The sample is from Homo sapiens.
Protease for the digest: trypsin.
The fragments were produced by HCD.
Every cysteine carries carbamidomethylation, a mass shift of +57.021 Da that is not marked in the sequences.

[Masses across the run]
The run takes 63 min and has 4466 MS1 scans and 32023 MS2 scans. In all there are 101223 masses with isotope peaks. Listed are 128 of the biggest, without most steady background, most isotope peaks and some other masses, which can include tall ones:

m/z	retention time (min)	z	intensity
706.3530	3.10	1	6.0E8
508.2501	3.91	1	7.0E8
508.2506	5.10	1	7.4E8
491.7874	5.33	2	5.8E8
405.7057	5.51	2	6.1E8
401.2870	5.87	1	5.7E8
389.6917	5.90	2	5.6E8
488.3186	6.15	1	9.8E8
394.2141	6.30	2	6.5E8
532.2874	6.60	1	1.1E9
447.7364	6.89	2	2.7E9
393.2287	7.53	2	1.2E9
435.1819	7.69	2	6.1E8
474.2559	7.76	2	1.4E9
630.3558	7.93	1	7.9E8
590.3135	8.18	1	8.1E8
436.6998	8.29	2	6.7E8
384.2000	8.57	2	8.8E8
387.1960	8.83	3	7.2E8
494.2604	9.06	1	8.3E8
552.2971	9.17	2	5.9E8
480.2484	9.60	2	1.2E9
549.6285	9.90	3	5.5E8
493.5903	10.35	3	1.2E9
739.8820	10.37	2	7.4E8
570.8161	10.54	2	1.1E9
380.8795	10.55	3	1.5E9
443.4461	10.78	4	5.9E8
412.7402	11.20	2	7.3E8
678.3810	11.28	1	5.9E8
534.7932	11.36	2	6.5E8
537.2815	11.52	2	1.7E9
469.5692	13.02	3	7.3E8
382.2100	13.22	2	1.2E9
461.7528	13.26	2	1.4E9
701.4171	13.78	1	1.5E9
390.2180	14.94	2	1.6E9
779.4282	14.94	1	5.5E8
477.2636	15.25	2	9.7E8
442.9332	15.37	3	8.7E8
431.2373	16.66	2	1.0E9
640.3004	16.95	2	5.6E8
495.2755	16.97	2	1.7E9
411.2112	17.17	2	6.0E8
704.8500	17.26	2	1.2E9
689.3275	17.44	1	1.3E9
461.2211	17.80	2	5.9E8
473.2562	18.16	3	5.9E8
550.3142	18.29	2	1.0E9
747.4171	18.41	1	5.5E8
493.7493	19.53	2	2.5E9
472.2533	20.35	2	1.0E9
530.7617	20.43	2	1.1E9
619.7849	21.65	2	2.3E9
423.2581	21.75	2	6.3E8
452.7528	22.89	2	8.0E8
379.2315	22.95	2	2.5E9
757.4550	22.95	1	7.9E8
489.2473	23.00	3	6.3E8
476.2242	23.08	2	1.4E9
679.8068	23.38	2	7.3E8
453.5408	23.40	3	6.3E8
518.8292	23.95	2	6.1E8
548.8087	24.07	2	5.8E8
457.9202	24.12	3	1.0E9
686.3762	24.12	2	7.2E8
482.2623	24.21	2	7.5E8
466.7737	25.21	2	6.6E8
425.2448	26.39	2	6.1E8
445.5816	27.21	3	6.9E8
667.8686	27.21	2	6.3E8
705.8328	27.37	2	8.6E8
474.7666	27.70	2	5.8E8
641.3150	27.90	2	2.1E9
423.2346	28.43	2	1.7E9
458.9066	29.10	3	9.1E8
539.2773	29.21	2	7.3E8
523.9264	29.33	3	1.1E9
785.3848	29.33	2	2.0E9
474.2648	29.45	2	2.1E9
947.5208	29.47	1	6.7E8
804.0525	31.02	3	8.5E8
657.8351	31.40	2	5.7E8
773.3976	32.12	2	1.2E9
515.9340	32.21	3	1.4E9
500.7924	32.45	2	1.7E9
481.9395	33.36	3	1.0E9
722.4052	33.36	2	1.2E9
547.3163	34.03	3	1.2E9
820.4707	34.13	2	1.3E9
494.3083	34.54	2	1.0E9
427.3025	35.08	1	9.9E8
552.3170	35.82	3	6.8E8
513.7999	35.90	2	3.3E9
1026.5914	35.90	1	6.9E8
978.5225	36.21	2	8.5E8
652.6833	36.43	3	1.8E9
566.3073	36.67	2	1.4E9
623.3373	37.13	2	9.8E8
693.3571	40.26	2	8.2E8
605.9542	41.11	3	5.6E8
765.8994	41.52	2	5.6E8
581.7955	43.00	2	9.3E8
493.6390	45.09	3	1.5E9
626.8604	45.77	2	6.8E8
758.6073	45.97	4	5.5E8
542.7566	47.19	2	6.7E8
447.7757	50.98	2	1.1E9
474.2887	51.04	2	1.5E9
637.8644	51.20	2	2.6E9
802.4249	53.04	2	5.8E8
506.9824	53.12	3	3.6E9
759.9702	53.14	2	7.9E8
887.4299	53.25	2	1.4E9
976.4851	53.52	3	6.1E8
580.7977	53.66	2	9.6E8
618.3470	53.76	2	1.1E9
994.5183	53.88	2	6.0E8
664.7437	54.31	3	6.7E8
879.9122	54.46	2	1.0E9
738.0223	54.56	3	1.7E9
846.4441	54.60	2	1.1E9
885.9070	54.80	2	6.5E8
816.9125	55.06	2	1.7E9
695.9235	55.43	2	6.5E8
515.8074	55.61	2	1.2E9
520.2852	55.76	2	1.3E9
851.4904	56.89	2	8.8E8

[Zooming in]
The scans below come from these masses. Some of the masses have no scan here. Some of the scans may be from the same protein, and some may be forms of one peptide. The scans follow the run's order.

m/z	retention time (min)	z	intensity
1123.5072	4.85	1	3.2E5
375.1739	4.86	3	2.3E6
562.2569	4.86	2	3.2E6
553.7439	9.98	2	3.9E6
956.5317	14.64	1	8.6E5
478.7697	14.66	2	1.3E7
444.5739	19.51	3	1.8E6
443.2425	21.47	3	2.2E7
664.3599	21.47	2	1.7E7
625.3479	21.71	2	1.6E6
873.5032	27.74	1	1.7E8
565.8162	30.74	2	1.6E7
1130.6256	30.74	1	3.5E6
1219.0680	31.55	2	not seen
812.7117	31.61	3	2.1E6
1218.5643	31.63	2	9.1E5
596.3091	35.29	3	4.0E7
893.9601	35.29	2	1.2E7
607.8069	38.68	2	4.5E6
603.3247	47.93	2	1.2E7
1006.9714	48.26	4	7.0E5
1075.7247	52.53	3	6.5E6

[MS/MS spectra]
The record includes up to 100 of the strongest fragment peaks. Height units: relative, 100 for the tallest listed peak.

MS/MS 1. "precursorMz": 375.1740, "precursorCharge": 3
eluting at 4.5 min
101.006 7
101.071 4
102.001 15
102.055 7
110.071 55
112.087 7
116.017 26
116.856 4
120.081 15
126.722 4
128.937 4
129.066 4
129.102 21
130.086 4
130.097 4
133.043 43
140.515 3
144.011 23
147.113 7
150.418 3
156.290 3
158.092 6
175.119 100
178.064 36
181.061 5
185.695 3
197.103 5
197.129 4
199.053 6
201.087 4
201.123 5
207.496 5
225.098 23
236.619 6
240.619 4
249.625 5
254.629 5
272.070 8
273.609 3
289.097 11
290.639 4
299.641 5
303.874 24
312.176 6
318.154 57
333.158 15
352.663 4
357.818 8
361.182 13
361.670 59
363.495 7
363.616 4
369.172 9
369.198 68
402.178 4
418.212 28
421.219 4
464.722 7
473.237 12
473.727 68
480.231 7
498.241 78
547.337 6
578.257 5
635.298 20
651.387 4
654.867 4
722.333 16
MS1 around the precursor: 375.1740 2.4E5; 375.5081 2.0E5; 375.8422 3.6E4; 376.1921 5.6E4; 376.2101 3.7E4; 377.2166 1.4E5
Possible identities:
  CQLSHEGHR | confident
From: Obscurin (OBSCN, Q5VST9)
Ion assignments:
* 101.07 = imm Q
* 102.06 = imm E
* 110.07 = imm H
* 112.09 = imm R-NH3
* 133.04 = a1
* 158.09 = y1-NH3
* 175.12 = y1
* 197.10 = internal SH-CO
* 201.12 = internal LS
* 225.10 = internal SH
* 240.62 = y4-H2O(2+)
* 249.63 = y4(2+)
* 272.07 = b2-NH3
* 289.10 = b2
* 312.18 = y2
* 318.15 = y5(2+)
* 352.66 = y6-H2O(2+)
* 361.67 = y6(2+)
* 369.17 = precursor-H2O(3+)
* 369.20 = y3
* 402.18 = b3
* 418.21 = y7(2+)
* 473.24 = y8-H2O(2+)
* 473.73 = y8-NH3(2+)
* 480.23 = y4-H2O
* 498.24 = y4
* 635.30 = y5
* 722.33 = y6

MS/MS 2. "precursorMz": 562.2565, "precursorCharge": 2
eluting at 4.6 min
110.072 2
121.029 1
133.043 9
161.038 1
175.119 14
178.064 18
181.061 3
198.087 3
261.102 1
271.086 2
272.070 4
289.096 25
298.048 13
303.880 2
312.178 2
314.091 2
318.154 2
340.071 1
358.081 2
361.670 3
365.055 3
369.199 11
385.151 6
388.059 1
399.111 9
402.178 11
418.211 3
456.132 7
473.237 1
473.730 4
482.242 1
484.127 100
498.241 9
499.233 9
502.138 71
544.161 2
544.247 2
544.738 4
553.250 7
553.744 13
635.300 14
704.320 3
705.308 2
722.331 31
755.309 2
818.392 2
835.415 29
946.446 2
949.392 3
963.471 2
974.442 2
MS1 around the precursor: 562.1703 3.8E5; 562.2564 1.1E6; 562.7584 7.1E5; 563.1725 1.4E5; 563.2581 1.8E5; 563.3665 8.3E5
Same neutral mass as scan 1, in a different charge state and at about the same time. Shared peaks include scan 1's y2, y3, y4, y5, y5(2+), y6, y6(2+) and y7(2+).
Possible identities:
  CQLSHEGHR | confident
From: Obscurin (OBSCN, Q5VST9)
Ion assignments:
* 110.07 = imm H
* 133.04 = a1
* 175.12 = y1
* 261.10 = a2
* 271.09 = b2-H2O
* 272.07 = b2-NH3
* 289.10 = b2
* 312.18 = y2
* 318.15 = y5(2+)
* 361.67 = y6(2+)
* 369.20 = y3
* 385.15 = b3-NH3
* 402.18 = b3
* 418.21 = y7(2+)
* 473.24 = y8-H2O(2+)
* 473.73 = y8-NH3(2+)
* 482.24 = y8(2+)
* 498.24 = y4
* 553.25 = precursor-H2O(2+)
* 553.74 = precursor-NH3(2+)
* 635.30 = y5
* 704.32 = y6-H2O
* 705.31 = y6-NH3
* 722.33 = y6
* 755.31 = b6
* 818.39 = y7-NH3
* 835.42 = y7
* 946.45 = y8-NH3
* 949.39 = b8
* 963.47 = y8

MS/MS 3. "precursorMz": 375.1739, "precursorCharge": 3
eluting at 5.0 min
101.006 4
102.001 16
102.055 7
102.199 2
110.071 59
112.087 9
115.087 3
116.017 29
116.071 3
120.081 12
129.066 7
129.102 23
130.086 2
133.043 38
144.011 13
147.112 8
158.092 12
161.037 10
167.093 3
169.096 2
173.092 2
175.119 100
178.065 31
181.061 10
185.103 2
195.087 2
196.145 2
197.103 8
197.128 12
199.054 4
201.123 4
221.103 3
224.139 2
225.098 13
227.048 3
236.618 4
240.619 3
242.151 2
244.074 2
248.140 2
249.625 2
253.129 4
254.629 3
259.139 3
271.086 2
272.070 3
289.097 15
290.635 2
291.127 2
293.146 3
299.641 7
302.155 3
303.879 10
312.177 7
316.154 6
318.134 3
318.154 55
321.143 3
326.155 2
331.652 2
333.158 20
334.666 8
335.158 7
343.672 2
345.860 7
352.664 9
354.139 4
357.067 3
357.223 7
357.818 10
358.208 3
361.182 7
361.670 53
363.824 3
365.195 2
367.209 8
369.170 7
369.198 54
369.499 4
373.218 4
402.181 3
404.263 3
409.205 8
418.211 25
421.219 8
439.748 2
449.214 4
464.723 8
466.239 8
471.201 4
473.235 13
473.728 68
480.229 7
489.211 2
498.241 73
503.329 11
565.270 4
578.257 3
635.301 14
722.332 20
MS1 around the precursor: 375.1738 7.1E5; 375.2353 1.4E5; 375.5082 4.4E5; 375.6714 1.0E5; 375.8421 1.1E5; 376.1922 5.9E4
Same precursor as scan 1. Shared peaks include that scan's y3, y4, y4(2+), y5, y5(2+), y6, y6(2+) and y7(2+).
Possible identities:
  CQLSHEGHR | confident
From: Obscurin (OBSCN, Q5VST9)
Ion assignments:
* 102.06 = imm E
* 110.07 = imm H
* 112.09 = imm R-NH3
* 133.04 = a1
* 158.09 = y1-NH3
* 167.09 = internal GH-CO
* 175.12 = y1
* 185.10 = y3(2+)
* 195.09 = internal GH
* 197.10 = internal SH-CO
* 201.12 = internal LS
* 225.10 = internal SH
* 240.62 = y4-H2O(2+)
* 242.15 = internal QL
* 249.63 = y4(2+)
* 271.09 = b2-H2O
* 272.07 = b2-NH3
* 289.10 = b2
* 312.18 = y2
* 318.15 = y5(2+)
* 352.66 = y6-H2O(2+)
* 354.14 = internal SHE
* 361.67 = y6(2+)
* 369.17 = precursor-H2O(3+)
* 369.20 = y3
* 369.50 = precursor-NH3(3+)
* 402.18 = b3
* 409.21 = y7-H2O(2+)
* 418.21 = y7(2+)
* 466.24 = internal QLSH
* 471.20 = b4-H2O
* 473.24 = y8-H2O(2+)
* 473.73 = y8-NH3(2+)
* 480.23 = y4-H2O
* 489.21 = b4
* 498.24 = y4
* 635.30 = y5
* 722.33 = y6

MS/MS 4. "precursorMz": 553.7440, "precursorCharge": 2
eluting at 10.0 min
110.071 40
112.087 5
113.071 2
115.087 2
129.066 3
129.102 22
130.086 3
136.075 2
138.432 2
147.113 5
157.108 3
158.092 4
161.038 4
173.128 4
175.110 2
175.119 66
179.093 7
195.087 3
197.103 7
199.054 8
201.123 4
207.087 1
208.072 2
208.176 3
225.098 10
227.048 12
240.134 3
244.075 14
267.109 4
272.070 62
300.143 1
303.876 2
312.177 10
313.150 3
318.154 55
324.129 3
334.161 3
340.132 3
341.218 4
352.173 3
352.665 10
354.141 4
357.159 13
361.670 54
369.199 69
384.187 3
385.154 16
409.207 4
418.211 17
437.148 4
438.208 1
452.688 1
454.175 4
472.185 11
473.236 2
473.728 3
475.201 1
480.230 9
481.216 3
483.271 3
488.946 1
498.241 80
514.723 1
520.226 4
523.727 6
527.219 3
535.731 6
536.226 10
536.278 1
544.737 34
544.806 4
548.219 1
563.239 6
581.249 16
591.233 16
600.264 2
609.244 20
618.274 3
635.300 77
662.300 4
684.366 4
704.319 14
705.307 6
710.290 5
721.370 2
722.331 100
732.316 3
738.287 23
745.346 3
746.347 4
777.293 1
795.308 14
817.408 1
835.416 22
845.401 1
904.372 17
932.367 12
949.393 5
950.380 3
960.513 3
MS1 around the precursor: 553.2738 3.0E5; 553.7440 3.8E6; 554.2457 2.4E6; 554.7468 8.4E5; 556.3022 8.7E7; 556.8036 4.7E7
Against scan 2, this peptide measures about 17.02 Da lighter. Shared peaks include that scan's y3, y4, y5, y5(2+), y6, y6(2+), y7 and y7(2+). Moved by the same mass, divided by the ion's charge: scan 2's b2 to 272.07, b3 to 385.15, b6 to 738.29, b8 to 932.37, y8(2+) to 473.73.
Possible identities:
  CQ[-17.0265]LSHEGHR | probable
From: Obscurin (OBSCN, Q5VST9)
Ion assignments:
* 110.07 = imm H
* 112.09 = imm R-NH3
* 157.11 = y1-H2O
* 158.09 = y1-NH3
* 173.13 = internal LS-CO
* 175.12 = y1
* 195.09 = internal GH
* 197.10 = internal SH-CO
* 201.12 = internal LS
* 207.09 = internal SH-H2O
* 225.10 = internal SH
* 244.08 = a2
* 267.11 = internal HE
* 272.07 = b2
* 312.18 = y2
* 318.15 = y5(2+)
* 324.13 = internal HEG
* 352.17 = y3-NH3
* 352.67 = y6-H2O(2+)
* 354.14 = internal SHE
* 357.16 = a3
* 361.67 = y6(2+)
* 369.20 = y3
* 385.15 = b3
* 409.21 = y7-H2O(2+)
* 418.21 = y7(2+)
* 454.18 = b4-H2O
* 472.19 = b4
* 473.73 = y8(2+)
* 480.23 = y4-H2O
* 481.22 = y4-NH3
* 498.24 = y4
* 544.74 = precursor-H2O(2+)
* 581.25 = a5
* 591.23 = b5-H2O
* 609.24 = b5
* 618.27 = y5-NH3
* 635.30 = y5
* 704.32 = y6-H2O
* 705.31 = y6-NH3
* 710.29 = a6
* 722.33 = y6
* 738.29 = b6
* 777.29 = b7-H2O
* 795.31 = b7
* 817.41 = y7-H2O
* 835.42 = y7
* 904.37 = a8
* 932.37 = b8

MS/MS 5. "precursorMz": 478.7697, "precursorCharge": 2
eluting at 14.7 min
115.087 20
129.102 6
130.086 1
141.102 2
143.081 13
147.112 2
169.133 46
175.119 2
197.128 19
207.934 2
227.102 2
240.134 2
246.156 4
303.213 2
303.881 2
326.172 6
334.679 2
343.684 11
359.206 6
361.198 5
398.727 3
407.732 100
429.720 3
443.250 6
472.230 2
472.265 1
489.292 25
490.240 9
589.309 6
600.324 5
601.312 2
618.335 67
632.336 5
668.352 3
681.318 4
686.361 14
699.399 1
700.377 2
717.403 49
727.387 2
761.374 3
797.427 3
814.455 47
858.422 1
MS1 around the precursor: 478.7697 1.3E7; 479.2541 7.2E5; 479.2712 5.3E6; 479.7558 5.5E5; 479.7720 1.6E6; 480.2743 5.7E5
Possible identities:
  AAPVEWRK | confident
From: Obscurin (OBSCN, Q5VST9)
Ion assignments:
* 115.09 = a2
* 129.10 = y1-H2O
* 130.09 = y1-NH3
* 143.08 = b2
* 147.11 = y1
* 169.13 = internal PV-CO
* 197.13 = internal PV
* 240.13 = b3
* 303.21 = y2
* 326.17 = internal PVE
* 359.21 = y5(2+)
* 398.73 = y6-H2O(2+)
* 407.73 = y6(2+)
* 443.25 = y7(2+)
* 472.23 = internal EWR
* 472.27 = y3-NH3
* 489.29 = y3
* 600.32 = y4-H2O
* 601.31 = y4-NH3
* 618.34 = y4
* 668.35 = internal PVEWR
* 699.40 = y5-H2O
* 700.38 = y5-NH3
* 717.40 = y5
* 797.43 = y6-NH3
* 814.46 = y6

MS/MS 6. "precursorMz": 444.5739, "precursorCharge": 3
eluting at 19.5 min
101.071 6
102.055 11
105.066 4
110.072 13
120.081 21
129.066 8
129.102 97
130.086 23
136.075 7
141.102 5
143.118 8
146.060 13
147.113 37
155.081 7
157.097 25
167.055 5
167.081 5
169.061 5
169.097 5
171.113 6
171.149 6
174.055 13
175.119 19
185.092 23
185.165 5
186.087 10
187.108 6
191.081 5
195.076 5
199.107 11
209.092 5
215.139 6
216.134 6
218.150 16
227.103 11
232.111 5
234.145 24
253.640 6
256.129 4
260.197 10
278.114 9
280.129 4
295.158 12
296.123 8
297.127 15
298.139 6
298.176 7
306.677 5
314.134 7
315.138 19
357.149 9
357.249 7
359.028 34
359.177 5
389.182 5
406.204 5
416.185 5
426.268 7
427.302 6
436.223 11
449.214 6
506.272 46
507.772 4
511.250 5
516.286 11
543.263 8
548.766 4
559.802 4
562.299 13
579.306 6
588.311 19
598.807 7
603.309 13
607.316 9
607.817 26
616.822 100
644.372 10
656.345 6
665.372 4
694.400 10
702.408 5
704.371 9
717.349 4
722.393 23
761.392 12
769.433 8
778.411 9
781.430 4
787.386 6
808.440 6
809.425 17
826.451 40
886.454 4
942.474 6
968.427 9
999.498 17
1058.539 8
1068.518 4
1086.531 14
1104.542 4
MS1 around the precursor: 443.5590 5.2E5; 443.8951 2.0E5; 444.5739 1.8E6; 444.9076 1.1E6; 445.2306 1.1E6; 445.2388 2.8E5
Possible identities:
  VGGSPRPAVSW[+3.9949]SK | probable
From: Obscurin (OBSCN, Q5VST9)
Ion assignments:
* 129.10 = a2
* 130.09 = y1-NH3
* 147.11 = y1
* 157.10 = b2
* 216.13 = y2-H2O
* 234.15 = y2
* 256.13 = y4(2+)
* 406.20 = y3-H2O
* 507.77 = y9-NH3(2+)
* 511.25 = y4
* 516.29 = y9(2+)
* 559.80 = y10(2+)
* 579.31 = y11-H2O(2+)
* 588.31 = y11(2+)
* 607.82 = y12-H2O(2+)
* 616.82 = y12(2+)
* 694.40 = a8
* 722.39 = b8
* 778.41 = y7

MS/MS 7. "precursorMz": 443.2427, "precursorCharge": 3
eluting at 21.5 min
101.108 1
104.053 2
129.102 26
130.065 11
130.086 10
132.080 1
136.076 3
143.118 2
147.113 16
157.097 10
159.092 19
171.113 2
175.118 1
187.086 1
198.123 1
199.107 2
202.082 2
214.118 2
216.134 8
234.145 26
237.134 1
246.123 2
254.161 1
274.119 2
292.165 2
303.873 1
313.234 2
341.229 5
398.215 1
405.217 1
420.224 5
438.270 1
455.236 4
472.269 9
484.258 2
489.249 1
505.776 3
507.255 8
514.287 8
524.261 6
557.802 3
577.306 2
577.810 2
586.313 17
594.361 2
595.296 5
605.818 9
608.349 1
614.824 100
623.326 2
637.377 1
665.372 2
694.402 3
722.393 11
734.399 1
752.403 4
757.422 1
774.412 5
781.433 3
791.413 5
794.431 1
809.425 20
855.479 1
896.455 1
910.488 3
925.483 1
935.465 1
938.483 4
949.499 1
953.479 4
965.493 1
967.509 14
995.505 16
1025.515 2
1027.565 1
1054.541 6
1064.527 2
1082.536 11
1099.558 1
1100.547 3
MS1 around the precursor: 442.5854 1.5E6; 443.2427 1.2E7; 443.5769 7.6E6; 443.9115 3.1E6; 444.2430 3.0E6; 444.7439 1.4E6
Against scan 6, the neutral mass is about 3.99 Da lighter. Recurring here: that scan's b2, b8, y1 and y2. Shifted by that mass, divided by the ion's charge: scan 6's y4 to 507.26, y7 to 774.41, y9(2+) to 514.29, y10(2+) to 557.80, y11(2+) to 586.31.
Possible identities:
  VGGSPRPAVSWSK | confident
From: Obscurin (OBSCN, Q5VST9)
Ion assignments:
* 101.11 = imm K
* 129.10 = a2
* 130.09 = y1-NH3
* 143.12 = internal AV-CO
* 147.11 = y1
* 157.10 = b2
* 159.09 = imm W
* 171.11 = internal AV
* 202.08 = internal GGS
* 214.12 = b3
* 216.13 = y2-H2O
* 234.15 = y2
* 246.12 = internal SW-CO
* 254.16 = internal PR
* 274.12 = internal SW
* 398.22 = internal GSPR
* 420.22 = y3
* 489.25 = y4-H2O
* 505.78 = y9-NH3(2+)
* 507.26 = y4
* 514.29 = y9(2+)
* 557.80 = y10(2+)
* 577.31 = y11-H2O(2+)
* 577.81 = y11-H2O(2+) iso1
* 586.31 = y11(2+)
* 605.82 = y12-H2O(2+)
* 608.35 = internal PRPAVS
* 614.82 = y12(2+)
* 694.40 = a8
* 722.39 = b8
* 774.41 = y7
* 1027.57 = y9

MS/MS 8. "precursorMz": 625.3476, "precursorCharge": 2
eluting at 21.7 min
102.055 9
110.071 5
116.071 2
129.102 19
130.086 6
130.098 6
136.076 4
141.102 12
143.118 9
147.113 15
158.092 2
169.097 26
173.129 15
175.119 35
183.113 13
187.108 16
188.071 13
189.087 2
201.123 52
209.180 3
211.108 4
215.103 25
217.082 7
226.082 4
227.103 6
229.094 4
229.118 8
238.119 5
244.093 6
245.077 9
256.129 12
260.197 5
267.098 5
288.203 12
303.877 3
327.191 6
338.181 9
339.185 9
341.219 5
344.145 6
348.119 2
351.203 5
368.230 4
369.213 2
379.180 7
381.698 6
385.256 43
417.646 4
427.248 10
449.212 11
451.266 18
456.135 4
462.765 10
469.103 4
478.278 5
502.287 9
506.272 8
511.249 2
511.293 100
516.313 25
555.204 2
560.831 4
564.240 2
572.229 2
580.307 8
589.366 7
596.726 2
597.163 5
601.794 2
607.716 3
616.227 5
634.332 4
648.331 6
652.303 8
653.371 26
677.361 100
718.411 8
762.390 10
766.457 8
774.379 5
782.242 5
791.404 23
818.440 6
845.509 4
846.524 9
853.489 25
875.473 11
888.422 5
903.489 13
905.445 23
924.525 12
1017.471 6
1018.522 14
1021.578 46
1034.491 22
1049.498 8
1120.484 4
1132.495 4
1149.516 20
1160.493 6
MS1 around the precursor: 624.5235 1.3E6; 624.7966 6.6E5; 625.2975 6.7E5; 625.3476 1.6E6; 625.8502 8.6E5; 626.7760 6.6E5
Possible identities:
  EVPASLHGAQLK | confident
From: Obscurin (OBSCN, Q5VST9)
Ion assignments:
* 102.06 = a1
* 110.07 = imm H
* 129.10 = y1-H2O
* 130.09 = y1-NH3
* 147.11 = y1
* 201.12 = a2
* 211.11 = b2-H2O
* 229.12 = b2
* 238.12 = internal PAS-H2O
* 256.13 = internal PAS
* 260.20 = y2
* 327.19 = y6(2+)
* 338.18 = internal SLH
* 369.21 = internal PASL
* 427.25 = y8(2+)
* 462.77 = y9(2+)
* 502.29 = y10-H2O(2+)
* 506.27 = internal PASLH
* 511.29 = y10(2+)
* 516.31 = y5
* 560.83 = y11(2+)
* 653.37 = y6
* 766.46 = y7
* 791.40 = b8
* 853.49 = y8
* 924.53 = y9
* 1021.58 = y10
Probable second peptide in the scan: VDENNPEYLR [z=2] - y1 175.12, b2 215.10, y2 288.20, b3 344.15, y3 451.27, b5 572.23, y4 580.31, y5 677.36, y7 905.45, y8 1034.49, y9 1149.52

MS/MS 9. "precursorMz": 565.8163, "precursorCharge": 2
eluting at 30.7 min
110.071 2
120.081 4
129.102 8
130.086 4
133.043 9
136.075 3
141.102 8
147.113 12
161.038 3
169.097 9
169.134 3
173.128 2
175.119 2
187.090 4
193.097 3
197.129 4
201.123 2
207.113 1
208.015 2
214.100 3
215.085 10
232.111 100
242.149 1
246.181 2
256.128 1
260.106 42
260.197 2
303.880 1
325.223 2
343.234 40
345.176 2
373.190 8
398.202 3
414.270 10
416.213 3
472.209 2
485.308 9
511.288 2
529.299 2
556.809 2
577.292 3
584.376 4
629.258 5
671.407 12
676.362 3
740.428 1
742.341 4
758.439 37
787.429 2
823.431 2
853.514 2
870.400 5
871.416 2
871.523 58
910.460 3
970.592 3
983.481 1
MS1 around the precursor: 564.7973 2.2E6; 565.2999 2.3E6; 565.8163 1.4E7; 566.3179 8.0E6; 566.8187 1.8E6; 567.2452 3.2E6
Possible identities:
  CVLSSVAAPVK | confident
From: Obscurin (OBSCN, Q5VST9)
Ion assignments:
* 129.10 = y1-H2O
* 130.09 = y1-NH3
* 133.04 = a1
* 141.10 = internal AP-CO
* 147.11 = y1
* 169.10 = internal AP
* 169.13 = internal PV-CO
* 173.13 = internal LS-CO
* 197.13 = internal PV
* 201.12 = internal LS
* 232.11 = a2
* 242.15 = internal VAA
* 246.18 = y2
* 260.11 = b2
* 325.22 = y3-H2O
* 343.23 = y3
* 345.18 = internal SSVA
* 373.19 = b3
* 414.27 = y4
* 485.31 = y5
* 556.81 = precursor-H2O(2+)
* 584.38 = y6
* 671.41 = y7
* 740.43 = y8-H2O
* 758.44 = y8
* 853.51 = y9-H2O
* 871.52 = y9
* 970.59 = y10
Probable second peptide in the scan: GYSFVTTAER [z=2] - y1 175.12, y5 577.29, y6 676.36, y7 823.43, y8 910.46

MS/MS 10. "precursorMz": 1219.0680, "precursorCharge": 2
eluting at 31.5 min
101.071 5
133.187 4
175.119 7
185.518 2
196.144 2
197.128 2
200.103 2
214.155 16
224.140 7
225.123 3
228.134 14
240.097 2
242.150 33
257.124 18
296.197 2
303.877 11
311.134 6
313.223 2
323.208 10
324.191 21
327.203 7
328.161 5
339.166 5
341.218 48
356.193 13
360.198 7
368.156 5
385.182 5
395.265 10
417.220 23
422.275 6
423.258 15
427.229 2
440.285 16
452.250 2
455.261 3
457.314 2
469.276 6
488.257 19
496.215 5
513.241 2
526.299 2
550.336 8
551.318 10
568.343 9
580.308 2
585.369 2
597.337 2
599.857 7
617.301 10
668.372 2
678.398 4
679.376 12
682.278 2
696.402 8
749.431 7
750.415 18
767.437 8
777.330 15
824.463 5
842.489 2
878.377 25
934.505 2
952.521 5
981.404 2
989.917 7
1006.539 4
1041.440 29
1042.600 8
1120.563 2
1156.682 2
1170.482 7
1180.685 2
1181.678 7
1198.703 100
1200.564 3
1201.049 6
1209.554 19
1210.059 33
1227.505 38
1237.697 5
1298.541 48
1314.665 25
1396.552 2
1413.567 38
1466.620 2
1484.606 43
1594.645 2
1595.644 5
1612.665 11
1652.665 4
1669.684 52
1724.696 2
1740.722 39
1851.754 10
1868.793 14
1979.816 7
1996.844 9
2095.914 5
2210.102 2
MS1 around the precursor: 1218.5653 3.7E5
Possible identities:
  QLVVQQAGQADAGEYTCEAGGQR isolated at M+1 | confident
From: Obscurin (OBSCN, Q5VST9)
Ion assignments:
* 101.07 = a1
* 175.12 = y1
* 200.10 = internal QA
* 214.16 = a2
* 224.14 = b2-H2O
* 225.12 = b2-NH3
* 228.13 = internal VQ
* 242.15 = b2
* 257.12 = internal QQ
* 313.22 = a3
* 323.21 = b3-H2O
* 324.19 = b3-NH3
* 327.20 = internal VVQ
* 328.16 = internal QQA
* 341.22 = b3
* 356.19 = internal VQQ
* 360.20 = y3
* 385.18 = internal QQAG
* 417.22 = y4
* 422.28 = b4-H2O
* 423.26 = b4-NH3
* 427.23 = internal VQQA
* 440.29 = b4
* 455.26 = internal VVQQ
* 488.26 = y5
* 550.34 = b5-H2O
* 551.32 = b5-NH3
* 568.34 = b5
* 617.30 = y6
* 678.40 = b6-H2O
* 679.38 = b6-NH3
* 696.40 = b6
* 749.43 = b7-H2O
* 750.42 = b7-NH3
* 767.44 = b7
* 777.33 = y7
* 824.46 = b8
* 878.38 = y8
* 934.51 = b9-H2O
* 952.52 = b9
* 989.92 = y19-H2O(2+)
* 1006.54 = b10-NH3
* 1041.44 = y9
* 1120.56 = b11-H2O
* 1170.48 = y10
* 1209.55 = precursor-H2O(2+)
* 1210.06 = precursor-NH3(2+)
* 1227.51 = y11
* 1298.54 = y12
* 1396.55 = y13-NH3
* 1413.57 = y13
* 1484.61 = y14
* 1594.65 = y15-H2O
* 1595.64 = y15-NH3
* 1612.67 = y15
* 1652.67 = y16-NH3
* 1669.68 = y16
* 1740.72 = y17
* 1851.75 = y18-NH3
* 1868.79 = y18
* 1979.82 = y19-NH3
* 1996.84 = y19
* 2095.91 = y20

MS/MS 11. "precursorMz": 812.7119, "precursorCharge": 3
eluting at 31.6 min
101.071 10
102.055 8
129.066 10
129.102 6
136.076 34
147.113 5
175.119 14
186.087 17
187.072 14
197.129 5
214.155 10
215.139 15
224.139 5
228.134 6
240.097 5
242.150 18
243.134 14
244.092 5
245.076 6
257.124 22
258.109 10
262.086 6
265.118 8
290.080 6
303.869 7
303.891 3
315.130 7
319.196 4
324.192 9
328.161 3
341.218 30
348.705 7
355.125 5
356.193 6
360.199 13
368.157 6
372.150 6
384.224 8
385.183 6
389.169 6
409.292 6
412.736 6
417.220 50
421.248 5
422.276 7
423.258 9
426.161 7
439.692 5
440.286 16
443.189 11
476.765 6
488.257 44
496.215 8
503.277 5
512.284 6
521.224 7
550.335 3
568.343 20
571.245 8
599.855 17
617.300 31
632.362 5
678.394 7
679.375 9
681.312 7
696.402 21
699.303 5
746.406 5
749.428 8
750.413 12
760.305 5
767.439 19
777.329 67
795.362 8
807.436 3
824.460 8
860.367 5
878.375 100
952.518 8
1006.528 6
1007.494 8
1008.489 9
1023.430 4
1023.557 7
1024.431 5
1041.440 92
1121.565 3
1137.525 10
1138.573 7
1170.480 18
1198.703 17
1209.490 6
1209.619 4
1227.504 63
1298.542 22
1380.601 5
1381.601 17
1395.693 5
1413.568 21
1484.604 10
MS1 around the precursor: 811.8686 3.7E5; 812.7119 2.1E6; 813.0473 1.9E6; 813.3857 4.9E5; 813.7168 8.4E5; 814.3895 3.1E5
Possible identities:
  QLVVQQAGQADAGEYTCEAGGQR | confident
From: Obscurin (OBSCN, Q5VST9)
Ion assignments:
* 101.07 = a1
* 102.06 = imm E
* 129.07 = internal AG
* 136.08 = imm Y
* 175.12 = y1
* 186.09 = internal GQ
* 187.07 = internal AD
* 214.16 = a2
* 224.14 = b2-H2O
* 228.13 = internal VQ
* 242.15 = b2
* 244.09 = internal DAG
* 257.12 = internal QQ
* 258.11 = internal ADA
* 262.09 = internal TC
* 265.12 = internal YT
* 290.08 = internal CE
* 315.13 = internal QAD
* 324.19 = b3-NH3
* 328.16 = internal QQA
* 341.22 = b3
* 356.19 = internal VQQ
* 360.20 = y3
* 372.15 = internal GQAD
* 385.18 = internal QQAG
* 389.17 = y7(2+)
* 417.22 = y4
* 422.28 = b4-H2O
* 423.26 = b4-NH3
* 439.69 = y8(2+)
* 440.29 = b4
* 488.26 = y5
* 521.22 = y9(2+)
* 550.34 = b5-H2O
* 568.34 = b5
* 617.30 = y6
* 678.39 = b6-H2O
* 679.38 = b6-NH3
* 696.40 = b6
* 699.30 = y20(3+)
* 749.43 = b7-H2O
* 750.41 = b7-NH3
* 760.31 = y7-NH3
* 767.44 = b7
* 777.33 = y7
* 807.44 = b8-NH3
* 824.46 = b8
* 860.37 = y8-H2O
* 878.38 = y8
* 952.52 = b9
* 1006.53 = b10-NH3
* 1023.43 = y9-H2O
* 1023.56 = b10
* 1024.43 = y9-H2O iso1
* 1041.44 = y9
* 1121.57 = b11-NH3
* 1170.48 = y10
* 1209.49 = y11-H2O
* 1209.62 = b12
* 1227.50 = y11
* 1298.54 = y12
* 1395.69 = b14
* 1413.57 = y13
* 1484.60 = y14

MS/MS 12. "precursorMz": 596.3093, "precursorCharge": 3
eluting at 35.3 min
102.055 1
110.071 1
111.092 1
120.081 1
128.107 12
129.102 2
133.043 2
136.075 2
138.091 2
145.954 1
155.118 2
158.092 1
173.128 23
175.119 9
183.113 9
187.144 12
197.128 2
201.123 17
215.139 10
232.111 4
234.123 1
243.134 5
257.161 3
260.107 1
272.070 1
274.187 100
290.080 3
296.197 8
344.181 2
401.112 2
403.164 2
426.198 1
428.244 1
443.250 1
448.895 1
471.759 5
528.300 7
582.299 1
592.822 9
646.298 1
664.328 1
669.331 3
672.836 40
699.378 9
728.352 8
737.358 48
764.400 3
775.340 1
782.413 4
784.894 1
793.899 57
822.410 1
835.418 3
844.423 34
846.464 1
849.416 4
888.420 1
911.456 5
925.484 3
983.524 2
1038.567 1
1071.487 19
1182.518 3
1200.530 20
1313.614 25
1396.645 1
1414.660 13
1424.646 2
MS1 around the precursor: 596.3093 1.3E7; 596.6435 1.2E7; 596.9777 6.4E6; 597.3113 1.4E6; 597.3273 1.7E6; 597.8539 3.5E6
Possible identities:
  VTLECELSRPNVDVR | confident
From: Obscurin (OBSCN, Q5VST9)
Ion assignments:
* 102.06 = imm E
* 133.04 = imm C(cam)
* 158.09 = y1-NH3
* 173.13 = a2
* 175.12 = y1
* 183.11 = b2-H2O
* 187.14 = internal TL-CO
* 197.13 = internal TL-H2O
* 201.12 = b2
* 215.14 = internal TL
* 243.13 = internal LE
* 257.16 = y2-NH3
* 272.07 = internal EC-H2O
* 274.19 = y2
* 290.08 = internal EC
* 296.20 = b3-H2O
* 344.18 = internal TLE
* 403.16 = internal LEC
* 426.20 = internal PNVD
* 428.24 = y7(2+)
* 443.25 = b4
* 471.76 = y8(2+)
* 528.30 = y9(2+)
* 592.82 = y10(2+)
* 664.33 = y11-NH3(2+)
* 672.84 = y11(2+)
* 699.38 = y6
* 728.35 = y12-H2O(2+)
* 737.36 = y12(2+)
* 784.89 = y13-H2O(2+)
* 793.90 = y13(2+)
* 835.42 = y14-H2O(2+)
* 844.42 = y14(2+)
* 925.48 = y8-NH3
* 1038.57 = y9-NH3

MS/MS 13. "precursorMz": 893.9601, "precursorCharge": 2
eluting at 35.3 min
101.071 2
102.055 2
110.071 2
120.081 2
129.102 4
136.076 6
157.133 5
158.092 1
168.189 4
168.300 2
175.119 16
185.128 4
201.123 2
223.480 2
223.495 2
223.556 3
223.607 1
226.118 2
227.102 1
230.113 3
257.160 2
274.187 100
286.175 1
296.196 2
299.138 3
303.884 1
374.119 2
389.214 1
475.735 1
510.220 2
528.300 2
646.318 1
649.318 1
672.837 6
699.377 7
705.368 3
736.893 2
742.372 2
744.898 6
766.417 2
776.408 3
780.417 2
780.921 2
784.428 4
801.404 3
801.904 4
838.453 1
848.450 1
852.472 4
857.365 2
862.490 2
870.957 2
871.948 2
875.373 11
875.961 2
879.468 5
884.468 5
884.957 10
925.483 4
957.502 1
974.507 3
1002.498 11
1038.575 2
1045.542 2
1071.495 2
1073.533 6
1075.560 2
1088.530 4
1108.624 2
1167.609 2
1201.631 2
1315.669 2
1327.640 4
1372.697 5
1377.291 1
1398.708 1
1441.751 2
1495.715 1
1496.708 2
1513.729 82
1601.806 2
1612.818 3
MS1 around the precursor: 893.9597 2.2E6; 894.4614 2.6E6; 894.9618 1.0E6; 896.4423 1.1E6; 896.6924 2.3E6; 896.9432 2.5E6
Same neutral mass as scan 12, in a different charge state and at about the same time. The peaks in common include that scan's b2, y1, y2, y6, y9(2+) and y11(2+).
Possible identities:
  VTLECELSRPNVDVR | confident
From: Obscurin (OBSCN, Q5VST9)
Ion assignments:
* 102.06 = imm E
* 158.09 = y1-NH3
* 175.12 = y1
* 201.12 = b2
* 257.16 = y2-NH3
* 274.19 = y2
* 296.20 = b3-H2O
* 389.21 = y3
* 528.30 = y9(2+)
* 672.84 = y11(2+)
* 699.38 = y6
* 838.45 = y7-NH3
* 884.96 = precursor-H2O(2+)
* 925.48 = y8-NH3
* 1038.58 = y9-NH3
* 1088.53 = b9
* 1167.61 = y10-NH3
* 1327.64 = y11-NH3
* 1398.71 = b12
* 1495.72 = b13-H2O
* 1496.71 = b13-NH3
* 1513.73 = b13

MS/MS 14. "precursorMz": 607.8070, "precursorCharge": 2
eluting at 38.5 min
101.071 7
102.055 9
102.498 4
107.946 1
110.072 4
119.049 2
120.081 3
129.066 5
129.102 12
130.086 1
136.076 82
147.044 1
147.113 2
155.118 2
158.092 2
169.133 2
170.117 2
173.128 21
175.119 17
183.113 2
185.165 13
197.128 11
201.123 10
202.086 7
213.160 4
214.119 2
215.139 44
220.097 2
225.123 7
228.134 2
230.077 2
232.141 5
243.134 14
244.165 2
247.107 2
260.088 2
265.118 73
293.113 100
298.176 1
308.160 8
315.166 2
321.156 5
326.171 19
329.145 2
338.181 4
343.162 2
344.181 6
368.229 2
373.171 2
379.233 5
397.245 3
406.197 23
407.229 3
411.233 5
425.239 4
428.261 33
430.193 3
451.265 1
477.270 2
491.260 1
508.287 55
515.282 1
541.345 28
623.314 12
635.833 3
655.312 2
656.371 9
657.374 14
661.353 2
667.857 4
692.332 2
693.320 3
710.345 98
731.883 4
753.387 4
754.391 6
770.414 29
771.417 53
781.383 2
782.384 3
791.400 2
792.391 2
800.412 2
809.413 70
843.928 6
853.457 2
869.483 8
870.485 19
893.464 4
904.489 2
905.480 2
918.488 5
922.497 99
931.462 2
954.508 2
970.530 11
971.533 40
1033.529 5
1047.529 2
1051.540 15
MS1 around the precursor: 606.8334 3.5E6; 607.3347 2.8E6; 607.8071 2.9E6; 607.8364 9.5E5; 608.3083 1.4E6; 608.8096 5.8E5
Possible identities:
  YELVSDGLYR | confident
From: Obscurin (OBSCN, Q5VST9)
Ion assignments:
* 102.06 = imm E
* 136.08 = imm Y
* 158.09 = y1-NH3
* 175.12 = y1
* 185.17 = internal LV-CO
* 213.16 = internal LV
* 215.14 = internal EL-CO
* 225.12 = internal EL-H2O
* 243.13 = internal EL
* 260.09 = internal SDG
* 265.12 = a2
* 293.11 = b2
* 321.16 = y2-NH3
* 338.18 = y2
* 373.17 = internal SDGL
* 406.20 = b3
* 451.27 = y3
* 491.26 = y4-NH3
* 508.29 = y4
* 623.31 = y5
* 692.33 = y6-H2O
* 693.32 = y6-NH3
* 710.35 = y6
* 791.40 = y7-H2O
* 792.39 = y7-NH3
* 809.41 = y7
* 904.49 = y8-H2O
* 922.50 = y8
* 1033.53 = y9-H2O
* 1051.54 = y9

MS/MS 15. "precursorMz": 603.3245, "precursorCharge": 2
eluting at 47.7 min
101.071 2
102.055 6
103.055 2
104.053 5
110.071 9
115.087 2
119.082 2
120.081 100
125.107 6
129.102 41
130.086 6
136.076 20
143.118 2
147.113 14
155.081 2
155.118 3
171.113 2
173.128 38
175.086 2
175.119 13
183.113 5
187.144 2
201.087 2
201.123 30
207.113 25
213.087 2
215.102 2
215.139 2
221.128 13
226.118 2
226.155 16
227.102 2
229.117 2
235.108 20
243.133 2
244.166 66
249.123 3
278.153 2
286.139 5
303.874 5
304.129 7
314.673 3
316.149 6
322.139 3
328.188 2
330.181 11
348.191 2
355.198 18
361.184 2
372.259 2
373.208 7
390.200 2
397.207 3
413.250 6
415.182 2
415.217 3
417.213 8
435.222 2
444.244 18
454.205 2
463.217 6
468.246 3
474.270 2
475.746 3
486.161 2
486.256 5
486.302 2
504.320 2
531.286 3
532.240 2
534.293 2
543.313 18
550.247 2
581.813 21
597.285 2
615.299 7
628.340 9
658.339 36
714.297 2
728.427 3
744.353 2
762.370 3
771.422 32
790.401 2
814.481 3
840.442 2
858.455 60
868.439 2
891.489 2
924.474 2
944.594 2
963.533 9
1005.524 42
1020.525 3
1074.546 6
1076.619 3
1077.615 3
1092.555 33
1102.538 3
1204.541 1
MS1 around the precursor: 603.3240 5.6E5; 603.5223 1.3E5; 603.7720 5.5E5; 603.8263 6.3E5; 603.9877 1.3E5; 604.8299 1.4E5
Possible identities:
  LSFSLDVAEPK | confident
From: Obscurin (OBSCN, Q5VST9)
Ion assignments:
* 102.06 = imm E
* 120.08 = imm F
* 129.10 = y1-H2O
* 130.09 = y1-NH3
* 143.12 = internal VA-CO
* 147.11 = y1
* 171.11 = internal VA
* 173.13 = a2
* 183.11 = b2-H2O
* 201.09 = internal AE
* 201.12 = b2
* 207.11 = internal SF-CO
* 215.10 = internal DV
* 226.16 = y2-H2O
* 227.10 = internal EP
* 229.12 = internal LD
* 235.11 = internal SF
* 244.17 = y2
* 286.14 = internal DVA
* 304.13 = internal SFS-H2O
* 316.15 = internal SLD
* 322.14 = internal SFS
* 328.19 = internal LDV
* 330.18 = b3-H2O
* 348.19 = b3
* 355.20 = y3-H2O
* 373.21 = y3
* 397.21 = internal VAEP
* 415.18 = internal DVAE
* 415.22 = internal SLDV
* 417.21 = b4-H2O
* 435.22 = b4
* 444.24 = y4
* 463.22 = internal FSLD
* 543.31 = y5
* 658.34 = y6
* 771.42 = y7
* 840.44 = y8-H2O
* 858.46 = y8
* 1005.52 = y9
* 1074.55 = y10-H2O
* 1092.56 = y10

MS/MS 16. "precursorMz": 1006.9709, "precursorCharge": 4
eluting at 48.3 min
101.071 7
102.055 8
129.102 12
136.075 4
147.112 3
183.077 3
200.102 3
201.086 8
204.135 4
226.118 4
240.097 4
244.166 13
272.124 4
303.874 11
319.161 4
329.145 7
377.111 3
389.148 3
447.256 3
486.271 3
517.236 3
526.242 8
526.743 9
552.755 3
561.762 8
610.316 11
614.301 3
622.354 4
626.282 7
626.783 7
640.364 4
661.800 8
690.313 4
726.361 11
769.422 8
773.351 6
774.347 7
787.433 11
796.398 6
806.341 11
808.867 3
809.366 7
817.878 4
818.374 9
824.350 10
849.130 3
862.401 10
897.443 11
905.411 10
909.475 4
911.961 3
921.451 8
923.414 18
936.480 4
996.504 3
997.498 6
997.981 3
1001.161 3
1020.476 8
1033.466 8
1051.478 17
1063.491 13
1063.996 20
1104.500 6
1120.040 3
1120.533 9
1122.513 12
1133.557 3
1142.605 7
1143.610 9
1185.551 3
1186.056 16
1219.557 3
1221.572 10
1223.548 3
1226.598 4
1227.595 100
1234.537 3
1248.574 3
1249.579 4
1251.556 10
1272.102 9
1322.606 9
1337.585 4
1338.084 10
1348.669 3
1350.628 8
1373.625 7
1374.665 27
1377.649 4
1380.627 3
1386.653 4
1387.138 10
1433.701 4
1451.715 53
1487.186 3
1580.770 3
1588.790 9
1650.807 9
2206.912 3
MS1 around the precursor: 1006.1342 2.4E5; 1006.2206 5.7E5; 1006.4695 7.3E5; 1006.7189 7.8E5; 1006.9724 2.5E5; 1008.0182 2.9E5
Possible identities:
  EQSVHNEVQAEAGTTAMLSCEVAQPQTEVTWYKDGK isolated at M+3 | probable
From: Obscurin (OBSCN, Q5VST9)
Ion assignments:
* 101.07 = imm Q
* 102.06 = a1
* 129.10 = y1-H2O
* 136.08 = imm Y
* 147.11 = y1
* 183.08 = internal AE-H2O
* 200.10 = internal QA
* 201.09 = internal AE
* 204.14 = y2
* 226.12 = internal QP
* 240.10 = b2-H2O
* 272.12 = internal AEA
* 319.16 = y3
* 329.15 = internal QAE
* 377.11 = internal SCE
* 389.15 = internal CEV
* 447.26 = y4
* 517.24 = b9-H2O(2+)
* 526.24 = b9(2+)
* 526.74 = b9(2+) iso1
* 552.76 = b10-H2O(2+)
* 561.76 = b10(2+)
* 610.32 = y5
* 626.28 = b11(2+)
* 626.78 = b11(2+) iso1
* 661.80 = b12(2+)
* 690.31 = b13(2+)
* 726.36 = y12(2+)
* 796.40 = y6
* 806.34 = b7-H2O
* 817.88 = b16-H2O(2+)
* 818.37 = b16-NH3(2+)
* 824.35 = b7
* 897.44 = y7
* 905.41 = b8-H2O
* 923.41 = b8
* 996.50 = y8
* 1033.47 = b9-H2O
* 1051.48 = b9
* 1063.49 = y18(2+)
* 1064.00 = y18(2+) iso1
* 1104.50 = b10-H2O
* 1120.04 = y19(2+)
* 1120.53 = y19(2+) iso1
* 1122.51 = b10
* 1185.55 = y20(2+)
* 1186.06 = y20(2+) iso1
* 1226.60 = y10
* 1227.60 = y10 iso1
* 1234.54 = b11-NH3
* 1251.56 = b11
* 1322.61 = b12
* 1350.63 = y24(2+)
* 1377.65 = y25-NH3(2+)
* 1433.70 = y12-H2O
* 1451.72 = y12
* 1650.81 = y14

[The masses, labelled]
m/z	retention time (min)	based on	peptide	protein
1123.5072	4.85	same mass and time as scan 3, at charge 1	CQLSHEGHR	OBSCN
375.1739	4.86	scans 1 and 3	CQLSHEGHR	OBSCN
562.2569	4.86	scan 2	CQLSHEGHR	OBSCN
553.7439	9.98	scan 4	CQ[-17.0265]LSHEGHR	OBSCN
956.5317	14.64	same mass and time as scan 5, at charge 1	AAPVEWRK	OBSCN
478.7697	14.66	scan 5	AAPVEWRK	OBSCN
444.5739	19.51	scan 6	VGGSPRPAVSW[+3.9949]SK	OBSCN
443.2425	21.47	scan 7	VGGSPRPAVSWSK	OBSCN
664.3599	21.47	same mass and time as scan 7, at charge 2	VGGSPRPAVSWSK	OBSCN
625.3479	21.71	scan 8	EVPASLHGAQLK	OBSCN
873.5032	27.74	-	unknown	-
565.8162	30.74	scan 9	CVLSSVAAPVK	OBSCN
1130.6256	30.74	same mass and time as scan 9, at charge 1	CVLSSVAAPVK	OBSCN
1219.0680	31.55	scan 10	QLVVQQAGQADAGEYTCEAGGQR isolated at M+1	OBSCN
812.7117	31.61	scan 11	QLVVQQAGQADAGEYTCEAGGQR	OBSCN
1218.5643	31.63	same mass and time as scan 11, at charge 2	QLVVQQAGQADAGEYTCEAGGQR	OBSCN
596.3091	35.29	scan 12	VTLECELSRPNVDVR	OBSCN
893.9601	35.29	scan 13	VTLECELSRPNVDVR	OBSCN
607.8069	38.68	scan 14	YELVSDGLYR	OBSCN
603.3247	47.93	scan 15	LSFSLDVAEPK	OBSCN
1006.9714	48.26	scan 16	EQSVHNEVQAEAGTTAMLSCEVAQPQTEVTWYKDGK isolated at M+3	OBSCN
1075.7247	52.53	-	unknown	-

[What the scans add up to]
- Scans 1, 2, 3, 4, 5, 6, 7, 8, 9, 10, 11, 12, 13, 14, 15 and 16: 10 peptides of Obscurin (OBSCN, Q5VST9). These scans cover residues 133-145, 672-683, 1169-1204, 1314-1336, 1429-1439, 2183-2197, 2335-2344, 3141-3149, 3206-3216 and 3300-3307 of its 7968 residues.